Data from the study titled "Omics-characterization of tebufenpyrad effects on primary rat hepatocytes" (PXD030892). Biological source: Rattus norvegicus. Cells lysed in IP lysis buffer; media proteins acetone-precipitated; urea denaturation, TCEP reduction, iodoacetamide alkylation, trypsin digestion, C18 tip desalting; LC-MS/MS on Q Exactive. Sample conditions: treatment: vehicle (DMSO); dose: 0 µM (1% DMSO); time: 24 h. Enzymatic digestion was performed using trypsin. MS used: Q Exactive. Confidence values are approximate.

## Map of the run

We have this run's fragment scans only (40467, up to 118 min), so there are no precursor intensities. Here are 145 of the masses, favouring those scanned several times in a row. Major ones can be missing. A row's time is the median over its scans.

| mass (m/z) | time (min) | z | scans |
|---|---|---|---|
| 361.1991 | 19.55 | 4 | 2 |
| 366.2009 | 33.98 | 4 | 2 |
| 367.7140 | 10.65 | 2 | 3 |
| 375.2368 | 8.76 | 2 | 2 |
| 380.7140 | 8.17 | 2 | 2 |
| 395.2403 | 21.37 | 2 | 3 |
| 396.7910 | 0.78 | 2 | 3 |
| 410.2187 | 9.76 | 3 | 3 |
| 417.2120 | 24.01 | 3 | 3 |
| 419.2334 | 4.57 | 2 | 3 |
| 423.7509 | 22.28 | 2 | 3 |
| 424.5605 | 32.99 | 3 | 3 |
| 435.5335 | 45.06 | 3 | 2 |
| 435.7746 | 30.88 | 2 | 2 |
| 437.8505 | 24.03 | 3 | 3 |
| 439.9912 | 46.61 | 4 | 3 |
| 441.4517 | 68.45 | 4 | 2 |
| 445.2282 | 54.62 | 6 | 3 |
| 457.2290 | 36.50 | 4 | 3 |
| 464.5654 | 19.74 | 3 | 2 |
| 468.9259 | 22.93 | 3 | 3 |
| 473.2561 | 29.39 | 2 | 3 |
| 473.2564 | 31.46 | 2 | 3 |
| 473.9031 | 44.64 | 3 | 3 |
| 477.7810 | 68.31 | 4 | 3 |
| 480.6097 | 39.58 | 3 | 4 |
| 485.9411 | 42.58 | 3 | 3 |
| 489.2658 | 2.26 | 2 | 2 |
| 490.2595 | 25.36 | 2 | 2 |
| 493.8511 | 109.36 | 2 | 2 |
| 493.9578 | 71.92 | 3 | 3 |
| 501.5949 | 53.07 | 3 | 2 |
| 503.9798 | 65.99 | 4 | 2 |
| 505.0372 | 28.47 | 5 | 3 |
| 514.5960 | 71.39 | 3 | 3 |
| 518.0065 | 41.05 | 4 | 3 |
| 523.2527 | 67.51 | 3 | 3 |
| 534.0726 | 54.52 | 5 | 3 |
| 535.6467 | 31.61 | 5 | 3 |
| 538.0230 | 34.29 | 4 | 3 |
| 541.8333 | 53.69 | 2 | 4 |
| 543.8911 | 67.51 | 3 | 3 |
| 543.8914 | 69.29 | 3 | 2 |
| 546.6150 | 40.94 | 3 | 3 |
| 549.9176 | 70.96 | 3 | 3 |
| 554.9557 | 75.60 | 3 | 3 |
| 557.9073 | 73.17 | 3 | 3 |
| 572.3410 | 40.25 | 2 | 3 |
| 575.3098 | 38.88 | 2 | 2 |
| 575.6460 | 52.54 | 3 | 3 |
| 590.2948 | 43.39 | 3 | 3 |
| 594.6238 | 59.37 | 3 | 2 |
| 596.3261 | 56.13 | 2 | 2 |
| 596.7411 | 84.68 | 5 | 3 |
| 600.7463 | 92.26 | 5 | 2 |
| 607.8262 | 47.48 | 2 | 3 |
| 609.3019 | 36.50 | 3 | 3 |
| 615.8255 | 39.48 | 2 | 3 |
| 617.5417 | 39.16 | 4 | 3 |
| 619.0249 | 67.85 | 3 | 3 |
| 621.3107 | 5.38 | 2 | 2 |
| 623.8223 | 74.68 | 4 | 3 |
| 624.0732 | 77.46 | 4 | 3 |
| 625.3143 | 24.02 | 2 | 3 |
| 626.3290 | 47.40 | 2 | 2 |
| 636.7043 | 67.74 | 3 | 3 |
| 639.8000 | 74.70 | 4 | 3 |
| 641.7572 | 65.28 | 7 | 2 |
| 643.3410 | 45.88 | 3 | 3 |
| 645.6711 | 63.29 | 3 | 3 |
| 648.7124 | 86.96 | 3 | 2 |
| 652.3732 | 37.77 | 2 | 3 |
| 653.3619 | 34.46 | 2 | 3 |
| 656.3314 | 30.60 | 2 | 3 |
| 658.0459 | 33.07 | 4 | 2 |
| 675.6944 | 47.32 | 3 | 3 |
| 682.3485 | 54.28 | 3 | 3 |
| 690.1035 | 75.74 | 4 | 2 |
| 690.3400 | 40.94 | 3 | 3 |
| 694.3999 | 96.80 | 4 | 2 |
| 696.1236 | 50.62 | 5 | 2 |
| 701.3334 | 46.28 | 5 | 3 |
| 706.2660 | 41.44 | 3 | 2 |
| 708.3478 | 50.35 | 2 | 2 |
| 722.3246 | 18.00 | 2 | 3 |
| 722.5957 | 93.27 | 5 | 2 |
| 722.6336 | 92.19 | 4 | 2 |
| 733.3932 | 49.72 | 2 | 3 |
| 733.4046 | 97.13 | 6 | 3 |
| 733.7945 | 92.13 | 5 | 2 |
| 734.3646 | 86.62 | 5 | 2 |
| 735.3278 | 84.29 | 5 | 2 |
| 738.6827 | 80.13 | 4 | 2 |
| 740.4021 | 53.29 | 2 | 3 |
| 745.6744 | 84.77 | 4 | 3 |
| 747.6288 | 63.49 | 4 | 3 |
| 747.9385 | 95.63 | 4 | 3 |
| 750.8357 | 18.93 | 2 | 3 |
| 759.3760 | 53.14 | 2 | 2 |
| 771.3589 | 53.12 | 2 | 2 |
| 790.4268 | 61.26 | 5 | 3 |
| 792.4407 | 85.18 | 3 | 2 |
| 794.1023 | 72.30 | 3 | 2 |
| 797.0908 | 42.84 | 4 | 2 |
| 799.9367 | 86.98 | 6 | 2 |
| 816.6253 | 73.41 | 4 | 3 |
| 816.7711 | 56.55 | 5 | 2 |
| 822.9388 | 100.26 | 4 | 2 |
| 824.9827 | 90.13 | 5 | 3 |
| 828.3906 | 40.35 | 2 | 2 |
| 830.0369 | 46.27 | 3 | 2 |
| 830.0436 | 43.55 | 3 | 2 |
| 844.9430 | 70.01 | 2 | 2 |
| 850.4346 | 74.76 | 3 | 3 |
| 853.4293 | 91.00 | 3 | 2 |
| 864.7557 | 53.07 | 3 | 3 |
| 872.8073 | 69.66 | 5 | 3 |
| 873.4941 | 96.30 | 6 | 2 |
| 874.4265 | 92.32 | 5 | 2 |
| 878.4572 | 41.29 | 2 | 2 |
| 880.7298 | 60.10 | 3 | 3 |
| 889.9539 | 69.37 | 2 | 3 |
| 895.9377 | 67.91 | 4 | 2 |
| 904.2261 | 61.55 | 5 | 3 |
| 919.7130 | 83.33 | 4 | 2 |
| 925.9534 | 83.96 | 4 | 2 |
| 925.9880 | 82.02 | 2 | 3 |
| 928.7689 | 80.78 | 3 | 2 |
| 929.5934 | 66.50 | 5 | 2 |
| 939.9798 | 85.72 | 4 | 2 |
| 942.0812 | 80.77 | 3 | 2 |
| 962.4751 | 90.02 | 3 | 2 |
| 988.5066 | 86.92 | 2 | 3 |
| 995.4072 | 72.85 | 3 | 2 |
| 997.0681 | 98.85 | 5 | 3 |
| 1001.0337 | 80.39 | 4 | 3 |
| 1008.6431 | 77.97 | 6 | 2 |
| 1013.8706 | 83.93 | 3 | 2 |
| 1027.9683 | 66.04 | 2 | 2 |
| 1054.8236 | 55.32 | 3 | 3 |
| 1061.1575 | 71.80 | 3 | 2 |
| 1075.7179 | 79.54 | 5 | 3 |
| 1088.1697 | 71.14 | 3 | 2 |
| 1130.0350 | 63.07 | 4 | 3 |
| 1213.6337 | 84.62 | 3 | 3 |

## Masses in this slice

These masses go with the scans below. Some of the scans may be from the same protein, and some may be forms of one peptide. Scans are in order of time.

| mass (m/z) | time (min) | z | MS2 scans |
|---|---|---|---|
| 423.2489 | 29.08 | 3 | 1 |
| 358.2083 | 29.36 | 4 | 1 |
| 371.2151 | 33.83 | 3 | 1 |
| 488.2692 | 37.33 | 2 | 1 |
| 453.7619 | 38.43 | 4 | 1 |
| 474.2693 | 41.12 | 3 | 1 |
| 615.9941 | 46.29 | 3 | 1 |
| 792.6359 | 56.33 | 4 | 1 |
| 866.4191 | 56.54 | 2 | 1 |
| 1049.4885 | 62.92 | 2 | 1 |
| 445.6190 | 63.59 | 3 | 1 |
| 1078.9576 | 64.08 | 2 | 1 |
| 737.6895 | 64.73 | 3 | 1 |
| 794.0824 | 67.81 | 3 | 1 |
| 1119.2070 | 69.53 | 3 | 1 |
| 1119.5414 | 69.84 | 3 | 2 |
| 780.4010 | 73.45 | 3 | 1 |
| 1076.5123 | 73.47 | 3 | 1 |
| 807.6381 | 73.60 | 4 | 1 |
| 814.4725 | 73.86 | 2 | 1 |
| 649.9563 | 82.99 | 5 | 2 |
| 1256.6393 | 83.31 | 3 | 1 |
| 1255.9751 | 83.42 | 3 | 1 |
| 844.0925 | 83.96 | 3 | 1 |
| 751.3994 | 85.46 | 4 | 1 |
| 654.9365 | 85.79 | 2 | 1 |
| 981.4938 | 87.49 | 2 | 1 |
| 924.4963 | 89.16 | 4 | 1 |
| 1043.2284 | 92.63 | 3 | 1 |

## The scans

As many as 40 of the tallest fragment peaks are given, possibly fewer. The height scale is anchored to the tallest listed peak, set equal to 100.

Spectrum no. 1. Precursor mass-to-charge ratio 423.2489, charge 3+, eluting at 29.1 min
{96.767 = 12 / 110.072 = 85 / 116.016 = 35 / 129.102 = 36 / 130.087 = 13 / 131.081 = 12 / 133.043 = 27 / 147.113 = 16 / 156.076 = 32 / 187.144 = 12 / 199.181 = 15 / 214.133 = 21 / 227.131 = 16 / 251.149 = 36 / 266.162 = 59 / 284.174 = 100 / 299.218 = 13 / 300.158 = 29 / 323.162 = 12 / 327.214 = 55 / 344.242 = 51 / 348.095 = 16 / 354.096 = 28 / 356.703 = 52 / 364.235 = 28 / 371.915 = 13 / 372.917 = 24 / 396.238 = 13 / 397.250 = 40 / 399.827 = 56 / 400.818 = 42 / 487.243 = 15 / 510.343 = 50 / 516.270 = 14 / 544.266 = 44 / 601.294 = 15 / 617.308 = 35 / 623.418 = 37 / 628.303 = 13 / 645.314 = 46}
Top hit: RGLC(+57.02)GTILIHK, probability 99%
Fragment annotation: Imm-H at 110.072 | y1-H2O at 129.102 | y1-NH3 at 130.087 | Imm-C(cam) at 133.043 | y1 at 147.113 | b2 at 214.133 | int(IH) at 251.149 | y2-H2O at 266.162 | y2 at 284.174 | a3 at 299.218 | b6(2+) at 323.162 | b3 at 327.214 | int(LIH) at 364.235 | y3 at 397.250 | b4 at 487.243 | y4 at 510.343 | a5 at 516.270 | b5 at 544.266 | y5 at 623.418 | b6 at 645.314

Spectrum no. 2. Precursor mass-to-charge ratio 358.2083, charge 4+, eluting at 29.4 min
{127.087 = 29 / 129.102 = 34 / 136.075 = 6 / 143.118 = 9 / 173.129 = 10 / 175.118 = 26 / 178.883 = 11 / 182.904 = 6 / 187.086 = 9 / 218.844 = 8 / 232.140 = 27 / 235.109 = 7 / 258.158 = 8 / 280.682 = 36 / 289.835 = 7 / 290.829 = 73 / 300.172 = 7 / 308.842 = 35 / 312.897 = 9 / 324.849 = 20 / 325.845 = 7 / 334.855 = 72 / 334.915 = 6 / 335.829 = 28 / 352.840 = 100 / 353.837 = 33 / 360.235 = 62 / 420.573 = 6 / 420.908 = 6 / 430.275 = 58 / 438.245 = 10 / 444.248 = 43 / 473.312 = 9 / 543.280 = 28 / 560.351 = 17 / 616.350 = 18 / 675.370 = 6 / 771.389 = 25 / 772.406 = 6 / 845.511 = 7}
Top hit: VALRSDLDSLKGR, probability 99%
Fragment annotation: a2 at 143.118 | y1 at 175.118 | y2 at 232.140 | y5(2+) at 280.682 | y3 at 360.235 | y11(3+) at 420.573 | y11(3+)+i at 420.908 | y12(3+) at 444.248 | y4 at 473.312 | y5 at 560.351 | y6 at 675.370

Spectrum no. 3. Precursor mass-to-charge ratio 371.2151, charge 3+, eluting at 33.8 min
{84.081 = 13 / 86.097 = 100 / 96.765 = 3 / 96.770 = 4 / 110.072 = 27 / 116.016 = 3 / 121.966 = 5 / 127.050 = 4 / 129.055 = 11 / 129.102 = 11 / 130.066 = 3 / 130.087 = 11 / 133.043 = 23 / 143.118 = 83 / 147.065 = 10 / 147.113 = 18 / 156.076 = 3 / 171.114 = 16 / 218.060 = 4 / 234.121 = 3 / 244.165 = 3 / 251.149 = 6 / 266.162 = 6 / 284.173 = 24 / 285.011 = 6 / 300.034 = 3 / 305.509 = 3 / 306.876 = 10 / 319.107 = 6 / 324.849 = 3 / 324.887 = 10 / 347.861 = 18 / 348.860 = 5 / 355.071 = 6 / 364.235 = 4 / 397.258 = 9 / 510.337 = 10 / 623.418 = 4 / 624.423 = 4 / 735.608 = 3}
Against scan 1, the neutral mass is about 156.10 Da lighter. Shared peaks include scan 1's y1, y2, y3, y4 and y5. Moved by the same mass: scan 1's b3 to 171.114 (b2 here).
Top hit: GLC(+57.02)GTILIHK, probability 99%
Fragment annotation: Imm-K-NH3 at 84.081 | Imm-L/I at 86.097 | Imm-H at 110.072 | y1-H2O at 129.102 | y1-NH3 at 130.087 | Imm-C(cam) at 133.043 | a2 at 143.118 | y1 at 147.113 | b2 at 171.114 | int(C(+57.02)G) at 218.060 | int(IH) at 251.149 | y2-H2O at 266.162 | y2 at 284.173 | int(C(+57.02)GT) at 319.107 | int(LIH) at 364.235 | y3 at 397.258 | y4 at 510.337 | y5 at 623.418

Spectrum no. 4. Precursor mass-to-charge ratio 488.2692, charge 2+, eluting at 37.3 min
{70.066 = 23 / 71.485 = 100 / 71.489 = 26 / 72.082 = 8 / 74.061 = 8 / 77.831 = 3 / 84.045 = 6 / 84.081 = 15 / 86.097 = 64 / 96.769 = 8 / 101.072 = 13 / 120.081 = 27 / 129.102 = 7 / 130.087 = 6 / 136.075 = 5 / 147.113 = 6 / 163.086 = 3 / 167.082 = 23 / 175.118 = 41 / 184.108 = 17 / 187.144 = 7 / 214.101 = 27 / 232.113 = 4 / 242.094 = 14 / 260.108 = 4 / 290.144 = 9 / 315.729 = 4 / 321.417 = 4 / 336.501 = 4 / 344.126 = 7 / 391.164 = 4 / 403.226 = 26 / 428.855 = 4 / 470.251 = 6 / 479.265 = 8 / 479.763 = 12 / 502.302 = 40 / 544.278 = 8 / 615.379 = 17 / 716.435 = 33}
Top hit: QMTLVLDR, probability 99%
Fragment annotation: Imm-V at 72.082 | Imm-T at 74.061 | Imm-Q-NH3 at 84.045 | Imm-L/I at 86.097 | a1 at 101.072 | y1 at 175.118 | a2 at 232.113 | b2-H2O at 242.094 | b2 at 260.108 | y2 at 290.144 | b3-NH3 at 344.126 | y3 at 403.226 | precursor-H2O(2+) at 479.265 | precursor-NH3(2+) at 479.763 | y4 at 502.302 | y5 at 615.379 | y6 at 716.435

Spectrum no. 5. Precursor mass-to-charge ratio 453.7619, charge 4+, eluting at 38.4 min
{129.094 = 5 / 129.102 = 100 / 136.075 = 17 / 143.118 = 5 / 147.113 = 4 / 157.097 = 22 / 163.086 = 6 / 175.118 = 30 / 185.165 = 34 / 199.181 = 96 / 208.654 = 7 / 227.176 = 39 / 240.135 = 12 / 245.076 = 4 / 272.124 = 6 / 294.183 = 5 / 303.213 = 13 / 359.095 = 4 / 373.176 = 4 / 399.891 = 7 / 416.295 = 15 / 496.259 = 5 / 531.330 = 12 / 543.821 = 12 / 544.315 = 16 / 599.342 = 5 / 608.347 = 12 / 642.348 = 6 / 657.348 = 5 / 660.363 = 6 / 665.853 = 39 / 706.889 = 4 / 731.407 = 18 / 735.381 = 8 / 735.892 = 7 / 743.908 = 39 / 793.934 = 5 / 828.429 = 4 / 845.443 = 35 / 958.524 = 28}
Top hit: LLVGVDEKLNAEDIKR, probability 99%
Fragment annotation: int(VG-CO) at 129.102 | int(VG) at 157.097 | y1 at 175.118 | a2 at 199.181 | y3(2+) at 208.654 | b2 at 227.176 | int(DE) at 245.076 | int(GVD) at 272.124 | y2 at 303.213 | y3 at 416.295 | y13(3+) at 496.259 | y4 at 531.330 | y9(2+) at 543.821 | y10-H2O(2+) at 599.342 | y10(2+) at 608.347 | y5-H2O at 642.348 | y11-NH3(2+) at 657.348 | y5 at 660.363 | y11(2+) at 665.853 | y6 at 731.407 | y13-NH3(2+) at 735.381 | y13(2+) at 743.908 | y7-NH3 at 828.429 | y7 at 845.443 | y8 at 958.524

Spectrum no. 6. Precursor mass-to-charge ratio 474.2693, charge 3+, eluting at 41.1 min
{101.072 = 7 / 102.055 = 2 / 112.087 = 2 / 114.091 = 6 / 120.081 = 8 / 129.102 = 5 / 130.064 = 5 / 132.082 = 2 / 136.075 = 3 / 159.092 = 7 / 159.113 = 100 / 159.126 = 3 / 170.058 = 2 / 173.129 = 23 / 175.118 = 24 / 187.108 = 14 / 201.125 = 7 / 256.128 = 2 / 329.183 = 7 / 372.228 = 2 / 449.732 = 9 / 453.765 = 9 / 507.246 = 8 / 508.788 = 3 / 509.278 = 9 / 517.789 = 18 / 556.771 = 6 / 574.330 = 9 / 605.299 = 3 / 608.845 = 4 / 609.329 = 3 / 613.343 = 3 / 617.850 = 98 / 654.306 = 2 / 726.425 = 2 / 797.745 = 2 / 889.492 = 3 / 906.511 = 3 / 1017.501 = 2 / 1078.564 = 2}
Top hit: SVSIQYLEAVRR, probability 99%
Fragment annotation: Imm-Q at 101.072 | Imm-E at 102.055 | Imm-R-NH3 at 112.087 | Imm-Y at 136.075 | a2 at 159.113 | int(SI-CO) at 173.129 | y1 at 175.118 | b2 at 187.108 | int(SI) at 201.125 | b3-H2O at 256.128 | int(SIQ) at 329.183 | y6(2+) at 372.228 | y7(2+) at 453.765 | y8-H2O(2+) at 508.788 | y8-NH3(2+) at 509.278 | y8(2+) at 517.789 | y9(2+) at 574.330 | y10-H2O(2+) at 608.845 | y10-NH3(2+) at 609.329 | y5-NH3 at 613.343 | y10(2+) at 617.850 | y6-NH3 at 726.425 | y7-NH3 at 889.492 | y7 at 906.511

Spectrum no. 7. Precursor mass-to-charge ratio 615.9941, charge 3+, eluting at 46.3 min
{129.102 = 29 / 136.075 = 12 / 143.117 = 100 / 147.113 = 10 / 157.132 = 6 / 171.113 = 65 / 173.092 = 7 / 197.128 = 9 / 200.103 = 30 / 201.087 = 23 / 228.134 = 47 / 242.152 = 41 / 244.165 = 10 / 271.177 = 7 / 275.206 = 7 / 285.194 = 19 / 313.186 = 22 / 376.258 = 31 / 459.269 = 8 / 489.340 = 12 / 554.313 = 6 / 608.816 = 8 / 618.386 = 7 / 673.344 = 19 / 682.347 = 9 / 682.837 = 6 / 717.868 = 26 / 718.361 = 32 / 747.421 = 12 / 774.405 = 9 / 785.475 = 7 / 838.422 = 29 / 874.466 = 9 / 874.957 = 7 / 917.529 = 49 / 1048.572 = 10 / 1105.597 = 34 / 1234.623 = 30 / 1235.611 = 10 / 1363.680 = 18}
Top hit: VAGALAEEGMGLEEITKK, probability 99%
Fragment annotation: y1-H2O at 129.102 | a2 at 143.117 | y1 at 147.113 | b2 at 171.113 | int(AE-CO) at 173.092 | int(AGA) at 200.103 | int(AE) at 201.087 | b3 at 228.134 | int(GAL) at 242.152 | y2 at 275.206 | int(AGAL) at 313.186 | y3 at 376.258 | y8(2+) at 459.269 | y4 at 489.340 | y11-H2O(2+) at 608.816 | y5 at 618.386 | y12-H2O(2+) at 673.344 | y12(2+) at 682.347 | y13(2+) at 717.868 | y6 at 747.421 | y14(2+) at 774.405 | y16(2+) at 838.422 | y8 at 917.529 | y9 at 1048.572 | y10 at 1105.597 | y11 at 1234.623 | y12 at 1363.680

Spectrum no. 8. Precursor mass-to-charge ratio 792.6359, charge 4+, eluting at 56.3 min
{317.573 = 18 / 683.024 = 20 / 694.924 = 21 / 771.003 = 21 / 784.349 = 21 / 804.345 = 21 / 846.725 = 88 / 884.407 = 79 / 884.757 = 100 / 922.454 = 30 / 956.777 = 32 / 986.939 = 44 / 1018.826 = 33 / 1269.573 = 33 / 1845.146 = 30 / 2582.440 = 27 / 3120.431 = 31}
Top hit: ISTTLIGLEEHLNALDRAAGDGDC(+57.02)GSTHSR isolated at M+1, probability 60%; something unlisted, probability 40%
Fragment annotation: y7 at 804.345 | y24(3+) at 846.725 | y25(3+) at 884.407 | y19(2+) at 986.939 | y24(2+) at 1269.573

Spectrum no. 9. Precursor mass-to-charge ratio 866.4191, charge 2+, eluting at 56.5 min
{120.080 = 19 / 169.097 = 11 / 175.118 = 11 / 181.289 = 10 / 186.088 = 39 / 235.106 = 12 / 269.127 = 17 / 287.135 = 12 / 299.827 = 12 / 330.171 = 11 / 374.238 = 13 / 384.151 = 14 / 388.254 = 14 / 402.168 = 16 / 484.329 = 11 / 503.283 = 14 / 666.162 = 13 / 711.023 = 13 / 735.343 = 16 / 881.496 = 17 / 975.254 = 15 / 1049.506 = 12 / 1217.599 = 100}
Top hit: ANTDLPAWSAAMDAGLK, probability 90%
Fragment annotation: int(PA) at 169.097 | b2 at 186.088 | b3-H2O at 269.127 | b3 at 287.135 | b4-H2O at 384.151 | y4 at 388.254 | y5 at 503.283 | y10 at 1049.506 | y12 at 1217.599

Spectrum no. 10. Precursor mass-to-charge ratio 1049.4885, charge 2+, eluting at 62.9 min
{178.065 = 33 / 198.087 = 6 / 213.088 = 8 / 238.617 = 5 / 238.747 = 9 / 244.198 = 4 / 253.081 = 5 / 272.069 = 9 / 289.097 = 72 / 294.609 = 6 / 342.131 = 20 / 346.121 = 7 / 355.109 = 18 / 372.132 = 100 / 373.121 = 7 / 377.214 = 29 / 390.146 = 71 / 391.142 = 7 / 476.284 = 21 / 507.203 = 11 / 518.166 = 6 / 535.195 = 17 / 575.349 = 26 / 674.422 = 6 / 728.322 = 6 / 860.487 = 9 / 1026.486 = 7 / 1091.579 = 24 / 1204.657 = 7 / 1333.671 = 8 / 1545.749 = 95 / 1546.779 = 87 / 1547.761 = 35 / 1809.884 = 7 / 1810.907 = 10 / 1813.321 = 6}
Top hit: C(+57.02)QTYPDEIC(+57.02)AWVVVTTR, probability 99%
Fragment annotation: int(PD) at 213.088 | b2-NH3 at 272.069 | b2 at 289.097 | int(PDE) at 342.131 | b3-H2O at 372.132 | b3-NH3 at 373.121 | y3 at 377.214 | b3 at 390.146 | y4 at 476.284 | b4-H2O at 535.195 | y5 at 575.349 | y6 at 674.422 | y7 at 860.487 | y9 at 1091.579 | y10 at 1204.657 | y11 at 1333.671 | y13 at 1545.749 | y15 at 1809.884

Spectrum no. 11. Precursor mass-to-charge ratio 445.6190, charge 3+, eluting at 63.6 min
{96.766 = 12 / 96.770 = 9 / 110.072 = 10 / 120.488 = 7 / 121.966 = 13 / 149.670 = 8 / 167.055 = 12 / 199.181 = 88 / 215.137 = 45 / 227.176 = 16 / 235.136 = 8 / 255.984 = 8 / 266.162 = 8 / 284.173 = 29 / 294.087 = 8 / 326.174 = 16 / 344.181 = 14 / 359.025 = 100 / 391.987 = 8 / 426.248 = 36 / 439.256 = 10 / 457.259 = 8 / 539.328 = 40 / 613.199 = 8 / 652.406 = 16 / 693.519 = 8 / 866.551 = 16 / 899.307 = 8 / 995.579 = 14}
Top hit: ILLETLLLAAHK, probability 99%
Fragment annotation: Imm-H at 110.072 | a2 at 199.181 | b2 at 227.176 | y2-H2O at 266.162 | y2 at 284.173 | int(LET-H2O) at 326.174 | int(LET) at 344.181 | y4 at 426.248 | y5 at 539.328 | y8 at 866.551 | y9 at 995.579

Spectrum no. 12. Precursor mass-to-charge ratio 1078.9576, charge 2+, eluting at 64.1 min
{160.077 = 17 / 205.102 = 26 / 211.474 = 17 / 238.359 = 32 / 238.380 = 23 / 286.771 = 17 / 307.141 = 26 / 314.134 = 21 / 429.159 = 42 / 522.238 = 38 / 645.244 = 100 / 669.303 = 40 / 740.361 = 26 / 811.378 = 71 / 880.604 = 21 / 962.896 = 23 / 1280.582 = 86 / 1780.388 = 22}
Top hit: MTPTDDTDPWWAAFSGAC(+57.02)K, probability 90%
Fragment annotation: a2 at 205.102 | y2 at 307.141 | int(PTD) at 314.134 | int(PTDD) at 429.159 | y5 at 522.238 | y6 at 669.303 | y8 at 811.378 | y17(2+) at 962.896 | y11 at 1280.582

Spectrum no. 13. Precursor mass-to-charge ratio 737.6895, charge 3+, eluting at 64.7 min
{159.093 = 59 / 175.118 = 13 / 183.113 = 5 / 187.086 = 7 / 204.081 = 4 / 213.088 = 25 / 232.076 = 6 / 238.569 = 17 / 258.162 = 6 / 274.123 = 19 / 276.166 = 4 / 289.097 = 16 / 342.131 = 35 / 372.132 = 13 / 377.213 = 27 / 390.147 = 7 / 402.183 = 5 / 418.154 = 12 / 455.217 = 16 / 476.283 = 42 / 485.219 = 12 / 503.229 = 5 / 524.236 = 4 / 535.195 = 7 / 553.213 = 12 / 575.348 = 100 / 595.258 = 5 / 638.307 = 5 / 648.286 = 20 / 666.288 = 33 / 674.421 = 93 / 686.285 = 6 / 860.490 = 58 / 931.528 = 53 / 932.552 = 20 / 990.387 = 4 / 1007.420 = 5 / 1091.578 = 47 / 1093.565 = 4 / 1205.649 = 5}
Compared with scan 10, the neutral mass is about 113.08 Da heavier. The peaks in common include that scan's y3, y4, y5, y6, y7 and y9. Shifted by that mass: that scan's b2 to 402.183 (b3 here), b3 to 503.229 (b4 here).
Top hit: IC(+57.02)QTYPDEIC(+57.02)AWVVVTTR, probability 99%
Fragment annotation: Imm-W at 159.093 | y1 at 175.118 | int(C(+57.02)A-CO) at 204.081 | int(PD) at 213.088 | int(C(+57.02)A) at 232.076 | b2 at 274.123 | y2 at 276.166 | int(C(+57.02)Q) at 289.097 | int(PDE) at 342.131 | int(C(+57.02)QT-H2O) at 372.132 | y3 at 377.213 | int(C(+57.02)QT) at 390.147 | b3 at 402.183 | int(C(+57.02)AW) at 418.154 | y4 at 476.283 | b4-H2O at 485.219 | b4 at 503.229 | y5 at 575.348 | b5-H2O at 648.286 | b5 at 666.288 | y6 at 674.421 | int(PDEIC(+57.02)A) at 686.285 | y7 at 860.490 | y8 at 931.528 | b8-NH3 at 990.387 | b8 at 1007.420 | y9 at 1091.578

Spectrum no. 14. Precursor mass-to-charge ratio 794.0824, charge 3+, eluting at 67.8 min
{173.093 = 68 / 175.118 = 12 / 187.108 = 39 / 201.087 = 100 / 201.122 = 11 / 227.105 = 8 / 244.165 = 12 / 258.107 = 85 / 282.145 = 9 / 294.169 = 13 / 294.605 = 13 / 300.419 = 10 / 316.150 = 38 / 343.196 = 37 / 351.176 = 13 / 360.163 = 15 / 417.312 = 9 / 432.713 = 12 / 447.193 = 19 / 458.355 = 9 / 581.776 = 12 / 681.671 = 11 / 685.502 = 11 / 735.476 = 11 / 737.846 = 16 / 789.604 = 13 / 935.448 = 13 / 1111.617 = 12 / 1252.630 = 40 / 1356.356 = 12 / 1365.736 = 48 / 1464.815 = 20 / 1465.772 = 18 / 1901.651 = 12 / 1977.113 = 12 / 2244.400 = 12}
Top hit: AEGISVEMVVIEDDSAFTVLKK, probability 90%
Fragment annotation: a2 at 173.093 | int(SV) at 187.108 | b2 at 201.087 | int(IS) at 201.122 | b3 at 258.107 | int(SVE) at 316.150 | int(SVEM) at 447.193 | y6 at 735.476 | y11 at 1252.630 | y12 at 1365.736 | y13 at 1464.815

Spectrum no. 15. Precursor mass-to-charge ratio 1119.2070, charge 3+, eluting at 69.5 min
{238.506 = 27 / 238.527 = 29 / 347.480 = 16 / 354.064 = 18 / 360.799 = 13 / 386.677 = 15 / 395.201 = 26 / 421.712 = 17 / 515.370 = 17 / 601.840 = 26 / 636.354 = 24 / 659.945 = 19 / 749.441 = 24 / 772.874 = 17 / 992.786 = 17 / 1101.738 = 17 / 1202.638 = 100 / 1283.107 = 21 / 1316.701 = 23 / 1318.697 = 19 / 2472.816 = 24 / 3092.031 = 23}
Top hit: KMVNSVEGC(+57.02)AGDALAGFVAC(+57.02)NPDLQLLQGYR isolated at M+2, probability 45%; KMVN(+0.98)SVEGC(+57.02)AGDALAGFVAC(+57.02)NPDLQLLQGYR isolated at M+1, probability 10%; something unlisted, probability 45%
Fragment annotation, assuming the first: y3 at 395.201 | y10(2+) at 601.840 | y5 at 636.354 | y6 at 749.441 | y10 at 1202.638 | y11 at 1316.701

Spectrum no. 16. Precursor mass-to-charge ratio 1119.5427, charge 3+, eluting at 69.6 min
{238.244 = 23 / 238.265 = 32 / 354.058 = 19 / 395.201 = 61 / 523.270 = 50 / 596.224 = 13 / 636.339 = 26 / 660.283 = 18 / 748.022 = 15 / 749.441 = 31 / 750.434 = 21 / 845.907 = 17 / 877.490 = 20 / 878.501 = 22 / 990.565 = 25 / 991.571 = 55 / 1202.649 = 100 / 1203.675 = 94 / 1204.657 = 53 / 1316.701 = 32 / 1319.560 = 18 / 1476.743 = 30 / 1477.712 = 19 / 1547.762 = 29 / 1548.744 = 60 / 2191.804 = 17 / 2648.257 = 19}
Top hit: KMVNSVEGC(+57.02)AGDALAGFVAC(+57.02)NPDLQLLQGYR isolated at M+3, probability 85%; something unlisted, probability 15%
Fragment annotation: y3 at 395.201 | y4 at 523.270 | y5 at 636.339 | b13(2+) at 660.283 | y6 at 749.441 | y7 at 877.490 | y8 at 990.565 | y8+i at 991.571 | y10 at 1202.649 | y11 at 1316.701 | b13 at 1319.560 | y12 at 1476.743 | y13 at 1547.762

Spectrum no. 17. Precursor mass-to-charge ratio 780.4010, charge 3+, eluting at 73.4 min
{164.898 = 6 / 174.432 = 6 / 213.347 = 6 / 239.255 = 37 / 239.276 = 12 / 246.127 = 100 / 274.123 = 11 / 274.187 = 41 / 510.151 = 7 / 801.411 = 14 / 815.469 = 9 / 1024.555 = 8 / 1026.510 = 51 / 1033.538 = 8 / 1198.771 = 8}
Top hit: C(+57.02)IESLLQAIHFPQPLSDDVR isolated at M+1, probability 60%; something unlisted, probability 40%
Fragment annotation: a2 at 246.127 | b2 at 274.123 | y2 at 274.187 | y7 at 801.411 | y9 at 1026.510

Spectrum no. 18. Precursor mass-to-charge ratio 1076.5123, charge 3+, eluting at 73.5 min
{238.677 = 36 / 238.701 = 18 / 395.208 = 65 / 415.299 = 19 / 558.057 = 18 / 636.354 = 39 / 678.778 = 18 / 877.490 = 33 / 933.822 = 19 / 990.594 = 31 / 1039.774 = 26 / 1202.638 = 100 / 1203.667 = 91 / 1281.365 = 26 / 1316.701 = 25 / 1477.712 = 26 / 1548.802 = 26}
Top hit: MVNSVEGC(+57.02)AGDALAGFVAC(+57.02)NPDLQLLQGYR isolated at M+2, probability 55%; something unlisted, probability 45%
Fragment annotation: y3 at 395.208 | y5 at 636.354 | y7 at 877.490 | y10 at 1202.638 | y11 at 1316.701

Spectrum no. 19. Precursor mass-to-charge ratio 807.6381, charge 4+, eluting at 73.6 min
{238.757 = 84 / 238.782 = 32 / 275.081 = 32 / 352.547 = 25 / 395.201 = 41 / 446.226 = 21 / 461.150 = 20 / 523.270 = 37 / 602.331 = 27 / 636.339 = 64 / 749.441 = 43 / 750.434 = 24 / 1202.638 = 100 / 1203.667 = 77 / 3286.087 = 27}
Top hit: MVNSVEGC(+57.02)AGDALAGFVAC(+57.02)NPDLQLLQGYR isolated at M+2, probability 55%; something unlisted, probability 45%
Fragment annotation: int(C(+57.02)N) at 275.081 | y3 at 395.201 | y4 at 523.270 | y5 at 636.339 | y6 at 749.441 | y10 at 1202.638

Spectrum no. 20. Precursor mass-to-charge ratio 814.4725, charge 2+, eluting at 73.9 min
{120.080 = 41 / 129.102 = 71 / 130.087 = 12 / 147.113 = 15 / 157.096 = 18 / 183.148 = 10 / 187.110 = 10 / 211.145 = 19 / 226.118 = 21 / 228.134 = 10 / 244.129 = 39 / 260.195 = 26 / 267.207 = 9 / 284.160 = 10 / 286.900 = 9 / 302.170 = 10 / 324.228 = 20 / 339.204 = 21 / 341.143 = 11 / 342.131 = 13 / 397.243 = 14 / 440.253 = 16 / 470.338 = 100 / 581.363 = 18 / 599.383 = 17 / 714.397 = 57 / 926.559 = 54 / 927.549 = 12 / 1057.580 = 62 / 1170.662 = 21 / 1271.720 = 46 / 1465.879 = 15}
Top hit: GVSLTLMLVDEPLLK, probability 99%
Fragment annotation: a2 at 129.102 | y1-NH3 at 130.087 | y1 at 147.113 | b2 at 157.096 | b3-H2O at 226.118 | b3 at 244.129 | y2 at 260.195 | int(SLT-H2O) at 284.160 | int(SLT) at 302.170 | int(PLL) at 324.228 | b4-H2O at 339.204 | b5-H2O at 440.253 | y4 at 470.338 | y5-H2O at 581.363 | y5 at 599.383 | y6 at 714.397 | y8 at 926.559 | y9 at 1057.580 | y10 at 1170.662 | y11 at 1271.720

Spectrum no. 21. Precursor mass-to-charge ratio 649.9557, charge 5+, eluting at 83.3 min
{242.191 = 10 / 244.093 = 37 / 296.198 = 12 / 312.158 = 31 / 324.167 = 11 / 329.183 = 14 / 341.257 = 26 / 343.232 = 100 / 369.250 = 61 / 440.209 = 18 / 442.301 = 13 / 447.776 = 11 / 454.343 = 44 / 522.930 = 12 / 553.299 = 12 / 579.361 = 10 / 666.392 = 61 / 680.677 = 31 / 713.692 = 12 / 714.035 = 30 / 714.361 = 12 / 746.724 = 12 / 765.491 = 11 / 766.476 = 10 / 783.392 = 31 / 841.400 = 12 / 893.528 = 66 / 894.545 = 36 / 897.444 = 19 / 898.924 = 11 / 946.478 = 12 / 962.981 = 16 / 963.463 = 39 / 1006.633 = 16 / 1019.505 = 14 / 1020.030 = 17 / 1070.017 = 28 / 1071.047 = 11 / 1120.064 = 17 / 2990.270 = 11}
Top hit: IKLVPVDQIVTLMLDHMTDTSNISHVPVK isolated at M+2, probability 95%
Fragment annotation: b2 at 242.191 | int(DQ) at 244.093 | int(VPV) at 296.198 | int(PVD) at 312.158 | int(SHV) at 324.167 | int(KLV) at 341.257 | y3 at 343.232 | y4 at 442.301 | b4 at 454.343 | int(PVDQI) at 553.299 | y5 at 579.361 | y6 at 666.392 | y19(3+) at 713.692 | y20(3+) at 746.724 | b7 at 765.491 | y14(2+) at 783.392 | b8 at 893.528 | y16(2+) at 897.444 | y17(2+) at 962.981 | b9 at 1006.633 | y18(2+) at 1019.505 | y19(2+) at 1070.017

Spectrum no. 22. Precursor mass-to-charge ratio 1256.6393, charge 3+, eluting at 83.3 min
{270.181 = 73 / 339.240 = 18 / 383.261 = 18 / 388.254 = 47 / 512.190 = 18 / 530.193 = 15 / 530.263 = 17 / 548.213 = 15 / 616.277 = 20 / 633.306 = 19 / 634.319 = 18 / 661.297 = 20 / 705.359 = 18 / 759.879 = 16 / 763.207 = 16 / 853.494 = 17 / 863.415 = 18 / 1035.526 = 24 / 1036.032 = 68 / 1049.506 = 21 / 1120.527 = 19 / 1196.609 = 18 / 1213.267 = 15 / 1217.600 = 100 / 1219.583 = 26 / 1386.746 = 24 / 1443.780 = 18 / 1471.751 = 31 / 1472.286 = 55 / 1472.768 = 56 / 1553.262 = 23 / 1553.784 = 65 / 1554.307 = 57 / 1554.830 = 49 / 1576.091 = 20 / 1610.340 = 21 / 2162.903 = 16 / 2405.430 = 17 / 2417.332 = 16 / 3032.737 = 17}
Top hit: MGGSSGALYGLFLTAAAQPLKAN(+0.98)TDLPAWSAAMDAGLK isolated at M+1, probability 85%; something unlisted, probability 15%
Fragment annotation: int(PLK) at 339.240 | y4 at 388.254 | b7-H2O at 530.193 | b7 at 548.213 | a8 at 633.306 | y6 at 634.319 | b8 at 661.297 | y7 at 705.359 | y9 at 863.415 | y20(2+) at 1036.032 | y10 at 1049.506 | y11 at 1120.527 | y12 at 1217.600 | y28(2+) at 1443.780 | y29(2+) at 1472.286 | y30(2+) at 1553.784 | y31(2+) at 1610.340

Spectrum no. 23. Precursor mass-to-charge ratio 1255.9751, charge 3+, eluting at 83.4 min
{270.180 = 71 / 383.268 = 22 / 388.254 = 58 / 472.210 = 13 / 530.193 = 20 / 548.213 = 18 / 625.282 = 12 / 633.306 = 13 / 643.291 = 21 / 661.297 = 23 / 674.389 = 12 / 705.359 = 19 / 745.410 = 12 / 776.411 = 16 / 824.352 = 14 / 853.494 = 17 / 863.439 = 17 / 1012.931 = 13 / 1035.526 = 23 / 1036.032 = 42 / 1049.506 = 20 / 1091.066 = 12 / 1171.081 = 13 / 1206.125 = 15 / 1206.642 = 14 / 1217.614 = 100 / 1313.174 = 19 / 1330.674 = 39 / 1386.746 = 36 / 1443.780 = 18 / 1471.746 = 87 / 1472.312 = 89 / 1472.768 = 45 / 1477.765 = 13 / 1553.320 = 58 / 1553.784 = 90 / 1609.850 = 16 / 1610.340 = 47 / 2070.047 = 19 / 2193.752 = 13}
Against scan 9, this peptide measures about 2034.08 Da heavier. Shared peaks include scan 9's y4, y10 and y12.
Top hit: MGGSSGALYGLFLTAAAQPLKANTDLPAWSAAMDAGLK, probability 90%
Fragment annotation: y4 at 388.254 | b7-H2O at 530.193 | b7 at 548.213 | a8 at 633.306 | b8-H2O at 643.291 | b8 at 661.297 | y7 at 705.359 | y8 at 776.411 | b9 at 824.352 | y9 at 863.439 | y20(2+) at 1035.526 | y20(2+)+i at 1036.032 | y10 at 1049.506 | y21-NH3(2+) at 1091.066 | y24(2+) at 1206.125 | y12 at 1217.614 | y26(2+) at 1313.174 | y13 at 1330.674 | y27(2+) at 1386.746 | y30(2+) at 1553.320 | y31(2+) at 1609.850 | y31(2+)+i at 1610.340 | y20 at 2070.047

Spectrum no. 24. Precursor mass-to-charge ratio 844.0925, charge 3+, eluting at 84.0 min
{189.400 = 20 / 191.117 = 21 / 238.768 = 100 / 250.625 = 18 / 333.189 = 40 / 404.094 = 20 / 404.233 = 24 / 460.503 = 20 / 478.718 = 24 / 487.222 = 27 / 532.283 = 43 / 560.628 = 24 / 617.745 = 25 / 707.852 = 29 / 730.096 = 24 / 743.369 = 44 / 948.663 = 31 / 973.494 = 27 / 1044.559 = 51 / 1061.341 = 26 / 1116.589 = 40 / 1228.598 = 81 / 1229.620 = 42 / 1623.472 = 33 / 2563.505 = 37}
Top hit: AAPGDRTMLDSLWAAAQELQAWK isolated at M+1, probability 90%
Fragment annotation: y2 at 333.189 | y3 at 404.233 | y4 at 532.283 | b13(2+) at 707.852 | b14(2+) at 743.369 | y8 at 973.494 | y9 at 1044.559 | b12 at 1228.598 | y22(2+) at 1229.620

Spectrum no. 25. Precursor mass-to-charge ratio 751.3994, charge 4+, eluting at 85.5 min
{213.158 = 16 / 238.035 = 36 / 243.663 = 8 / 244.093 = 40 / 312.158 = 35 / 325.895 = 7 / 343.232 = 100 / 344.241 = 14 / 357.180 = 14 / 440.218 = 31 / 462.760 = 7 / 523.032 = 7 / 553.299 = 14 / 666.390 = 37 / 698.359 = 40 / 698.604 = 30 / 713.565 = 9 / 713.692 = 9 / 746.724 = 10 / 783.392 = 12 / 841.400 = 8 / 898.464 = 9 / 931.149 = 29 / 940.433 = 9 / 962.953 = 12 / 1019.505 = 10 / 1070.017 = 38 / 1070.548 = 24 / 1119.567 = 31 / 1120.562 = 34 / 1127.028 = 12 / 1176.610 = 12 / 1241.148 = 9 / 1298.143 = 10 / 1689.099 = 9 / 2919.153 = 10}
Top hit: LVPVDQIVTLMLDHMTDTSNISHVPVK, probability 90%
Fragment annotation: b2 at 213.158 | y3 at 343.232 | int(PVDQI) at 553.299 | y6 at 666.390 | y25(4+) at 698.359 | y25(4+)+i at 698.604 | y19(3+) at 713.692 | y20(3+) at 746.724 | y14(2+) at 783.392 | y24(3+) at 898.464 | y17(2+) at 962.953 | y18(2+) at 1019.505 | y19(2+) at 1070.017 | y20(2+) at 1119.567

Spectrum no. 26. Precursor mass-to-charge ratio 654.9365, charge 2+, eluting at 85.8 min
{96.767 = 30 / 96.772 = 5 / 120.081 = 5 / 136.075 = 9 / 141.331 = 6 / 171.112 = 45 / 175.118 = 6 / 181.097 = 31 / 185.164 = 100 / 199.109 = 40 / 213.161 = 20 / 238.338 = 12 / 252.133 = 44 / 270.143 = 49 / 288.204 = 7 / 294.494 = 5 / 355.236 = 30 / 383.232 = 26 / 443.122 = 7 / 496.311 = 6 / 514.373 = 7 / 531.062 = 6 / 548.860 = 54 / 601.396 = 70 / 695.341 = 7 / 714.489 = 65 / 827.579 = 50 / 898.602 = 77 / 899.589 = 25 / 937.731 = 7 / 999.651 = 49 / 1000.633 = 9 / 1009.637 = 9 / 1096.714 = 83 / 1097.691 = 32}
Top hit: VIPTALLSLLLR, probability 99%
Fragment annotation: int(PT-CO) at 171.112 | y1 at 175.118 | int(PT-H2O) at 181.097 | a2 at 185.164 | int(PT) at 199.109 | b2 at 213.161 | int(PTA-H2O) at 252.133 | int(PTA) at 270.143 | y2 at 288.204 | int(IPTA) at 383.232 | int(PTALL) at 496.311 | y4 at 514.373 | y10(2+) at 548.860 | y5 at 601.396 | y6 at 714.489 | y7 at 827.579 | y8 at 898.602 | y9 at 999.651 | y10 at 1096.714

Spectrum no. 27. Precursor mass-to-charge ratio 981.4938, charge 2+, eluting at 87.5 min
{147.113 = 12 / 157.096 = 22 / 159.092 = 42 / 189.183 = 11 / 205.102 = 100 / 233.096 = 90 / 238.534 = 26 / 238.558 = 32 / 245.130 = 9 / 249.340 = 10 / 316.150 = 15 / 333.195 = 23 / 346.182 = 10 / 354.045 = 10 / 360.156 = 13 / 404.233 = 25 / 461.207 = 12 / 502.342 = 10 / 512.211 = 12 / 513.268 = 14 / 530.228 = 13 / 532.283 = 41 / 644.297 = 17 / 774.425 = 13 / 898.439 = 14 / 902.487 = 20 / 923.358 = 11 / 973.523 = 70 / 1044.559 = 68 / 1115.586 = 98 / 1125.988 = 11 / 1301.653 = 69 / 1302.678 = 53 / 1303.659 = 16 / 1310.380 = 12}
Top hit: TMLDSLWAAAQELQAWK, probability 99%
Fragment annotation: y1 at 147.113 | Imm-W at 159.092 | a2 at 205.102 | b2 at 233.096 | int(LDS) at 316.150 | y2 at 333.195 | b3 at 346.182 | y3 at 404.233 | b4 at 461.207 | b5-H2O at 530.228 | y4 at 532.283 | y6 at 774.425 | y7 at 902.487 | y8 at 973.523 | y9 at 1044.559 | y10 at 1115.586 | y11 at 1301.653

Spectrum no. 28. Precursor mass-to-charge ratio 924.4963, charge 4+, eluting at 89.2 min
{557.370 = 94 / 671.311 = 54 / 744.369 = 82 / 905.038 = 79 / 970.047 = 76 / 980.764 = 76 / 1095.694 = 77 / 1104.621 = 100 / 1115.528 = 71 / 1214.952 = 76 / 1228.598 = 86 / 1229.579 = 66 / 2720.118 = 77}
Top hit: AAPGDRTMLDSLWAAAQELQAWKSPGASLLPVLTK isolated at M+2, probability 60%; something unlisted, probability 40%
Fragment annotation: y5 at 557.370 | y17(2+) at 905.038 | y11 at 1095.694 | y21(2+) at 1104.621 | b11 at 1115.528 | b12 at 1228.598

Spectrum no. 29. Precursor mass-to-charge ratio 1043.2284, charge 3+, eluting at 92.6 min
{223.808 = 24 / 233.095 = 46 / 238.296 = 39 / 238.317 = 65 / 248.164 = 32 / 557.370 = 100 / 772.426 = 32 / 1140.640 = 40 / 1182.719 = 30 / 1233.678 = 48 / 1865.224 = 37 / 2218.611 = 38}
Top hit: TMLDSLWAAAQELQ(+0.98)AWKSPGASLLPVLTK isolated at M+1, probability 30%; TMLDSLWAAAQ(+0.98)ELQAWKSPGASLLPVLTK isolated at M+1, probability 25%; something unlisted, probability 45%
Fragment annotation, assuming the first: b2 at 233.095 | y2 at 248.164 | y5 at 557.370 | y22(2+) at 1140.640 | y12 at 1182.719 | y23(2+) at 1233.678

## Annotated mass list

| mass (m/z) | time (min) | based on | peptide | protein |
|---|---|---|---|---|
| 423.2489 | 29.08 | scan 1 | RGLC(+57.02)GTILIHK | Tkfc |
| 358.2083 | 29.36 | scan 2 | VALRSDLDSLKGR | Tkfc |
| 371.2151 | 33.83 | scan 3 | GLC(+57.02)GTILIHK | Tkfc |
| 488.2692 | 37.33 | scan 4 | QMTLVLDR | Tkfc |
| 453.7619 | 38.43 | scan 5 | LLVGVDEKLNAEDIKR | Acly |
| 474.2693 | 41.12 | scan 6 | SVSIQYLEAVRR | Acy1a |
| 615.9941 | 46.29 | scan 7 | VAGALAEEGMGLEEITKK | Tkfc |
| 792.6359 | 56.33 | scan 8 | ISTTLIGLEEHLNALDRAAGDGDC(+57.02)GSTHSR isolated at M+1 (uncertain) | Tkfc, if the peptide is right |
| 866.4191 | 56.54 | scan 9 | ANTDLPAWSAAMDAGLK | Tkfc |
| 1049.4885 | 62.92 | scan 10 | C(+57.02)QTYPDEIC(+57.02)AWVVVTTR | Urinary protein 1 (P81827) |
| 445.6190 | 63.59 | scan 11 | ILLETLLLAAHK | Gckr |
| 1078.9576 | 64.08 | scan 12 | MTPTDDTDPWWAAFSGAC(+57.02)K | Acy1a (or a close relative) |
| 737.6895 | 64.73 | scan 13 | IC(+57.02)QTYPDEIC(+57.02)AWVVVTTR | Urinary protein 1 (P81827) |
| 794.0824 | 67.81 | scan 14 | AEGISVEMVVIEDDSAFTVLKK | Tkfc |
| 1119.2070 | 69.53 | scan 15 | KMVNSVEGC(+57.02)AGDALAGFVAC(+57.02)NPDLQLLQGYR isolated at M+2 (only a guess) | Tkfc, if the peptide is right |
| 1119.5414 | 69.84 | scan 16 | KMVNSVEGC(+57.02)AGDALAGFVAC(+57.02)NPDLQLLQGYR isolated at M+3 | Tkfc |
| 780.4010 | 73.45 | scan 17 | C(+57.02)IESLLQAIHFPQPLSDDVR isolated at M+1 (uncertain) | Gckr, if the peptide is right |
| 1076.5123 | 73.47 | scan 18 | MVNSVEGC(+57.02)AGDALAGFVAC(+57.02)NPDLQLLQGYR isolated at M+2 (uncertain) | Tkfc, if the peptide is right |
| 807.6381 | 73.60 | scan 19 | MVNSVEGC(+57.02)AGDALAGFVAC(+57.02)NPDLQLLQGYR isolated at M+2 (uncertain) | Tkfc, if the peptide is right |
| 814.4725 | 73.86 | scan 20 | GVSLTLMLVDEPLLK | Tkfc |
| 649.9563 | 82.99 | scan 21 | IKLVPVDQIVTLMLDHMTDTSNISHVPVK isolated at M+2 | Tkfc |
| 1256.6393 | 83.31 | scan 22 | MGGSSGALYGLFLTAAAQPLKAN(+0.98)TDLPAWSAAMDAGLK isolated at M+1 | Tkfc |
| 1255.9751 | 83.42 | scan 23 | MGGSSGALYGLFLTAAAQPLKANTDLPAWSAAMDAGLK | Tkfc |
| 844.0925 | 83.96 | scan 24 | AAPGDRTMLDSLWAAAQELQAWK isolated at M+1 | Tkfc |
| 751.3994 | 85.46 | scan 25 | LVPVDQIVTLMLDHMTDTSNISHVPVK | Tkfc |
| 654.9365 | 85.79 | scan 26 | VIPTALLSLLLR | Gckr |
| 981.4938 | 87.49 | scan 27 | TMLDSLWAAAQELQAWK | Tkfc |
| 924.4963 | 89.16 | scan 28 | AAPGDRTMLDSLWAAAQELQAWKSPGASLLPVLTK isolated at M+2 (uncertain) | Tkfc, if the peptide is right |
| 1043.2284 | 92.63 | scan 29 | TMLDSLWAAAQELQ(+0.98)AWKSPGASLLPVLTK isolated at M+1 (only a guess) | Tkfc, if the peptide is right |

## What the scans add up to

- Scans 1, 2, 3, 4, 7, 9, 14, 16, 20, 21, 22, 23, 24, 25 and 27: 14 peptides of Triokinase/FMN cyclase (Tkfc, Q4KLZ6). These scans cover residues 5-48, 127-148, 152-180, 229-257, 311-325, 373-380, 443-480 and 488-510 of its 578 residues. Scans 8, 15, 18, 19, 28 and 29 may belong here too.
- Scans 6 and 12: 2 peptides of Aminoacylase-1A (Acy1a, Q6AYS7). These scans cover residues 116-127 and 314-332 of its 408 residues. 1 of the peptides could also come from a close relative.
- Scans 10 and 13: 2 peptides of Urinary protein 1 (P81827). These scans cover residues 42-59 of its 101 residues.
- Scans 11 and 26: 2 peptides of Glucokinase regulatory protein (Gckr, Q07071). These scans cover residues 268-279 and 570-581 of its 627 residues. Scan 17 may belong here too.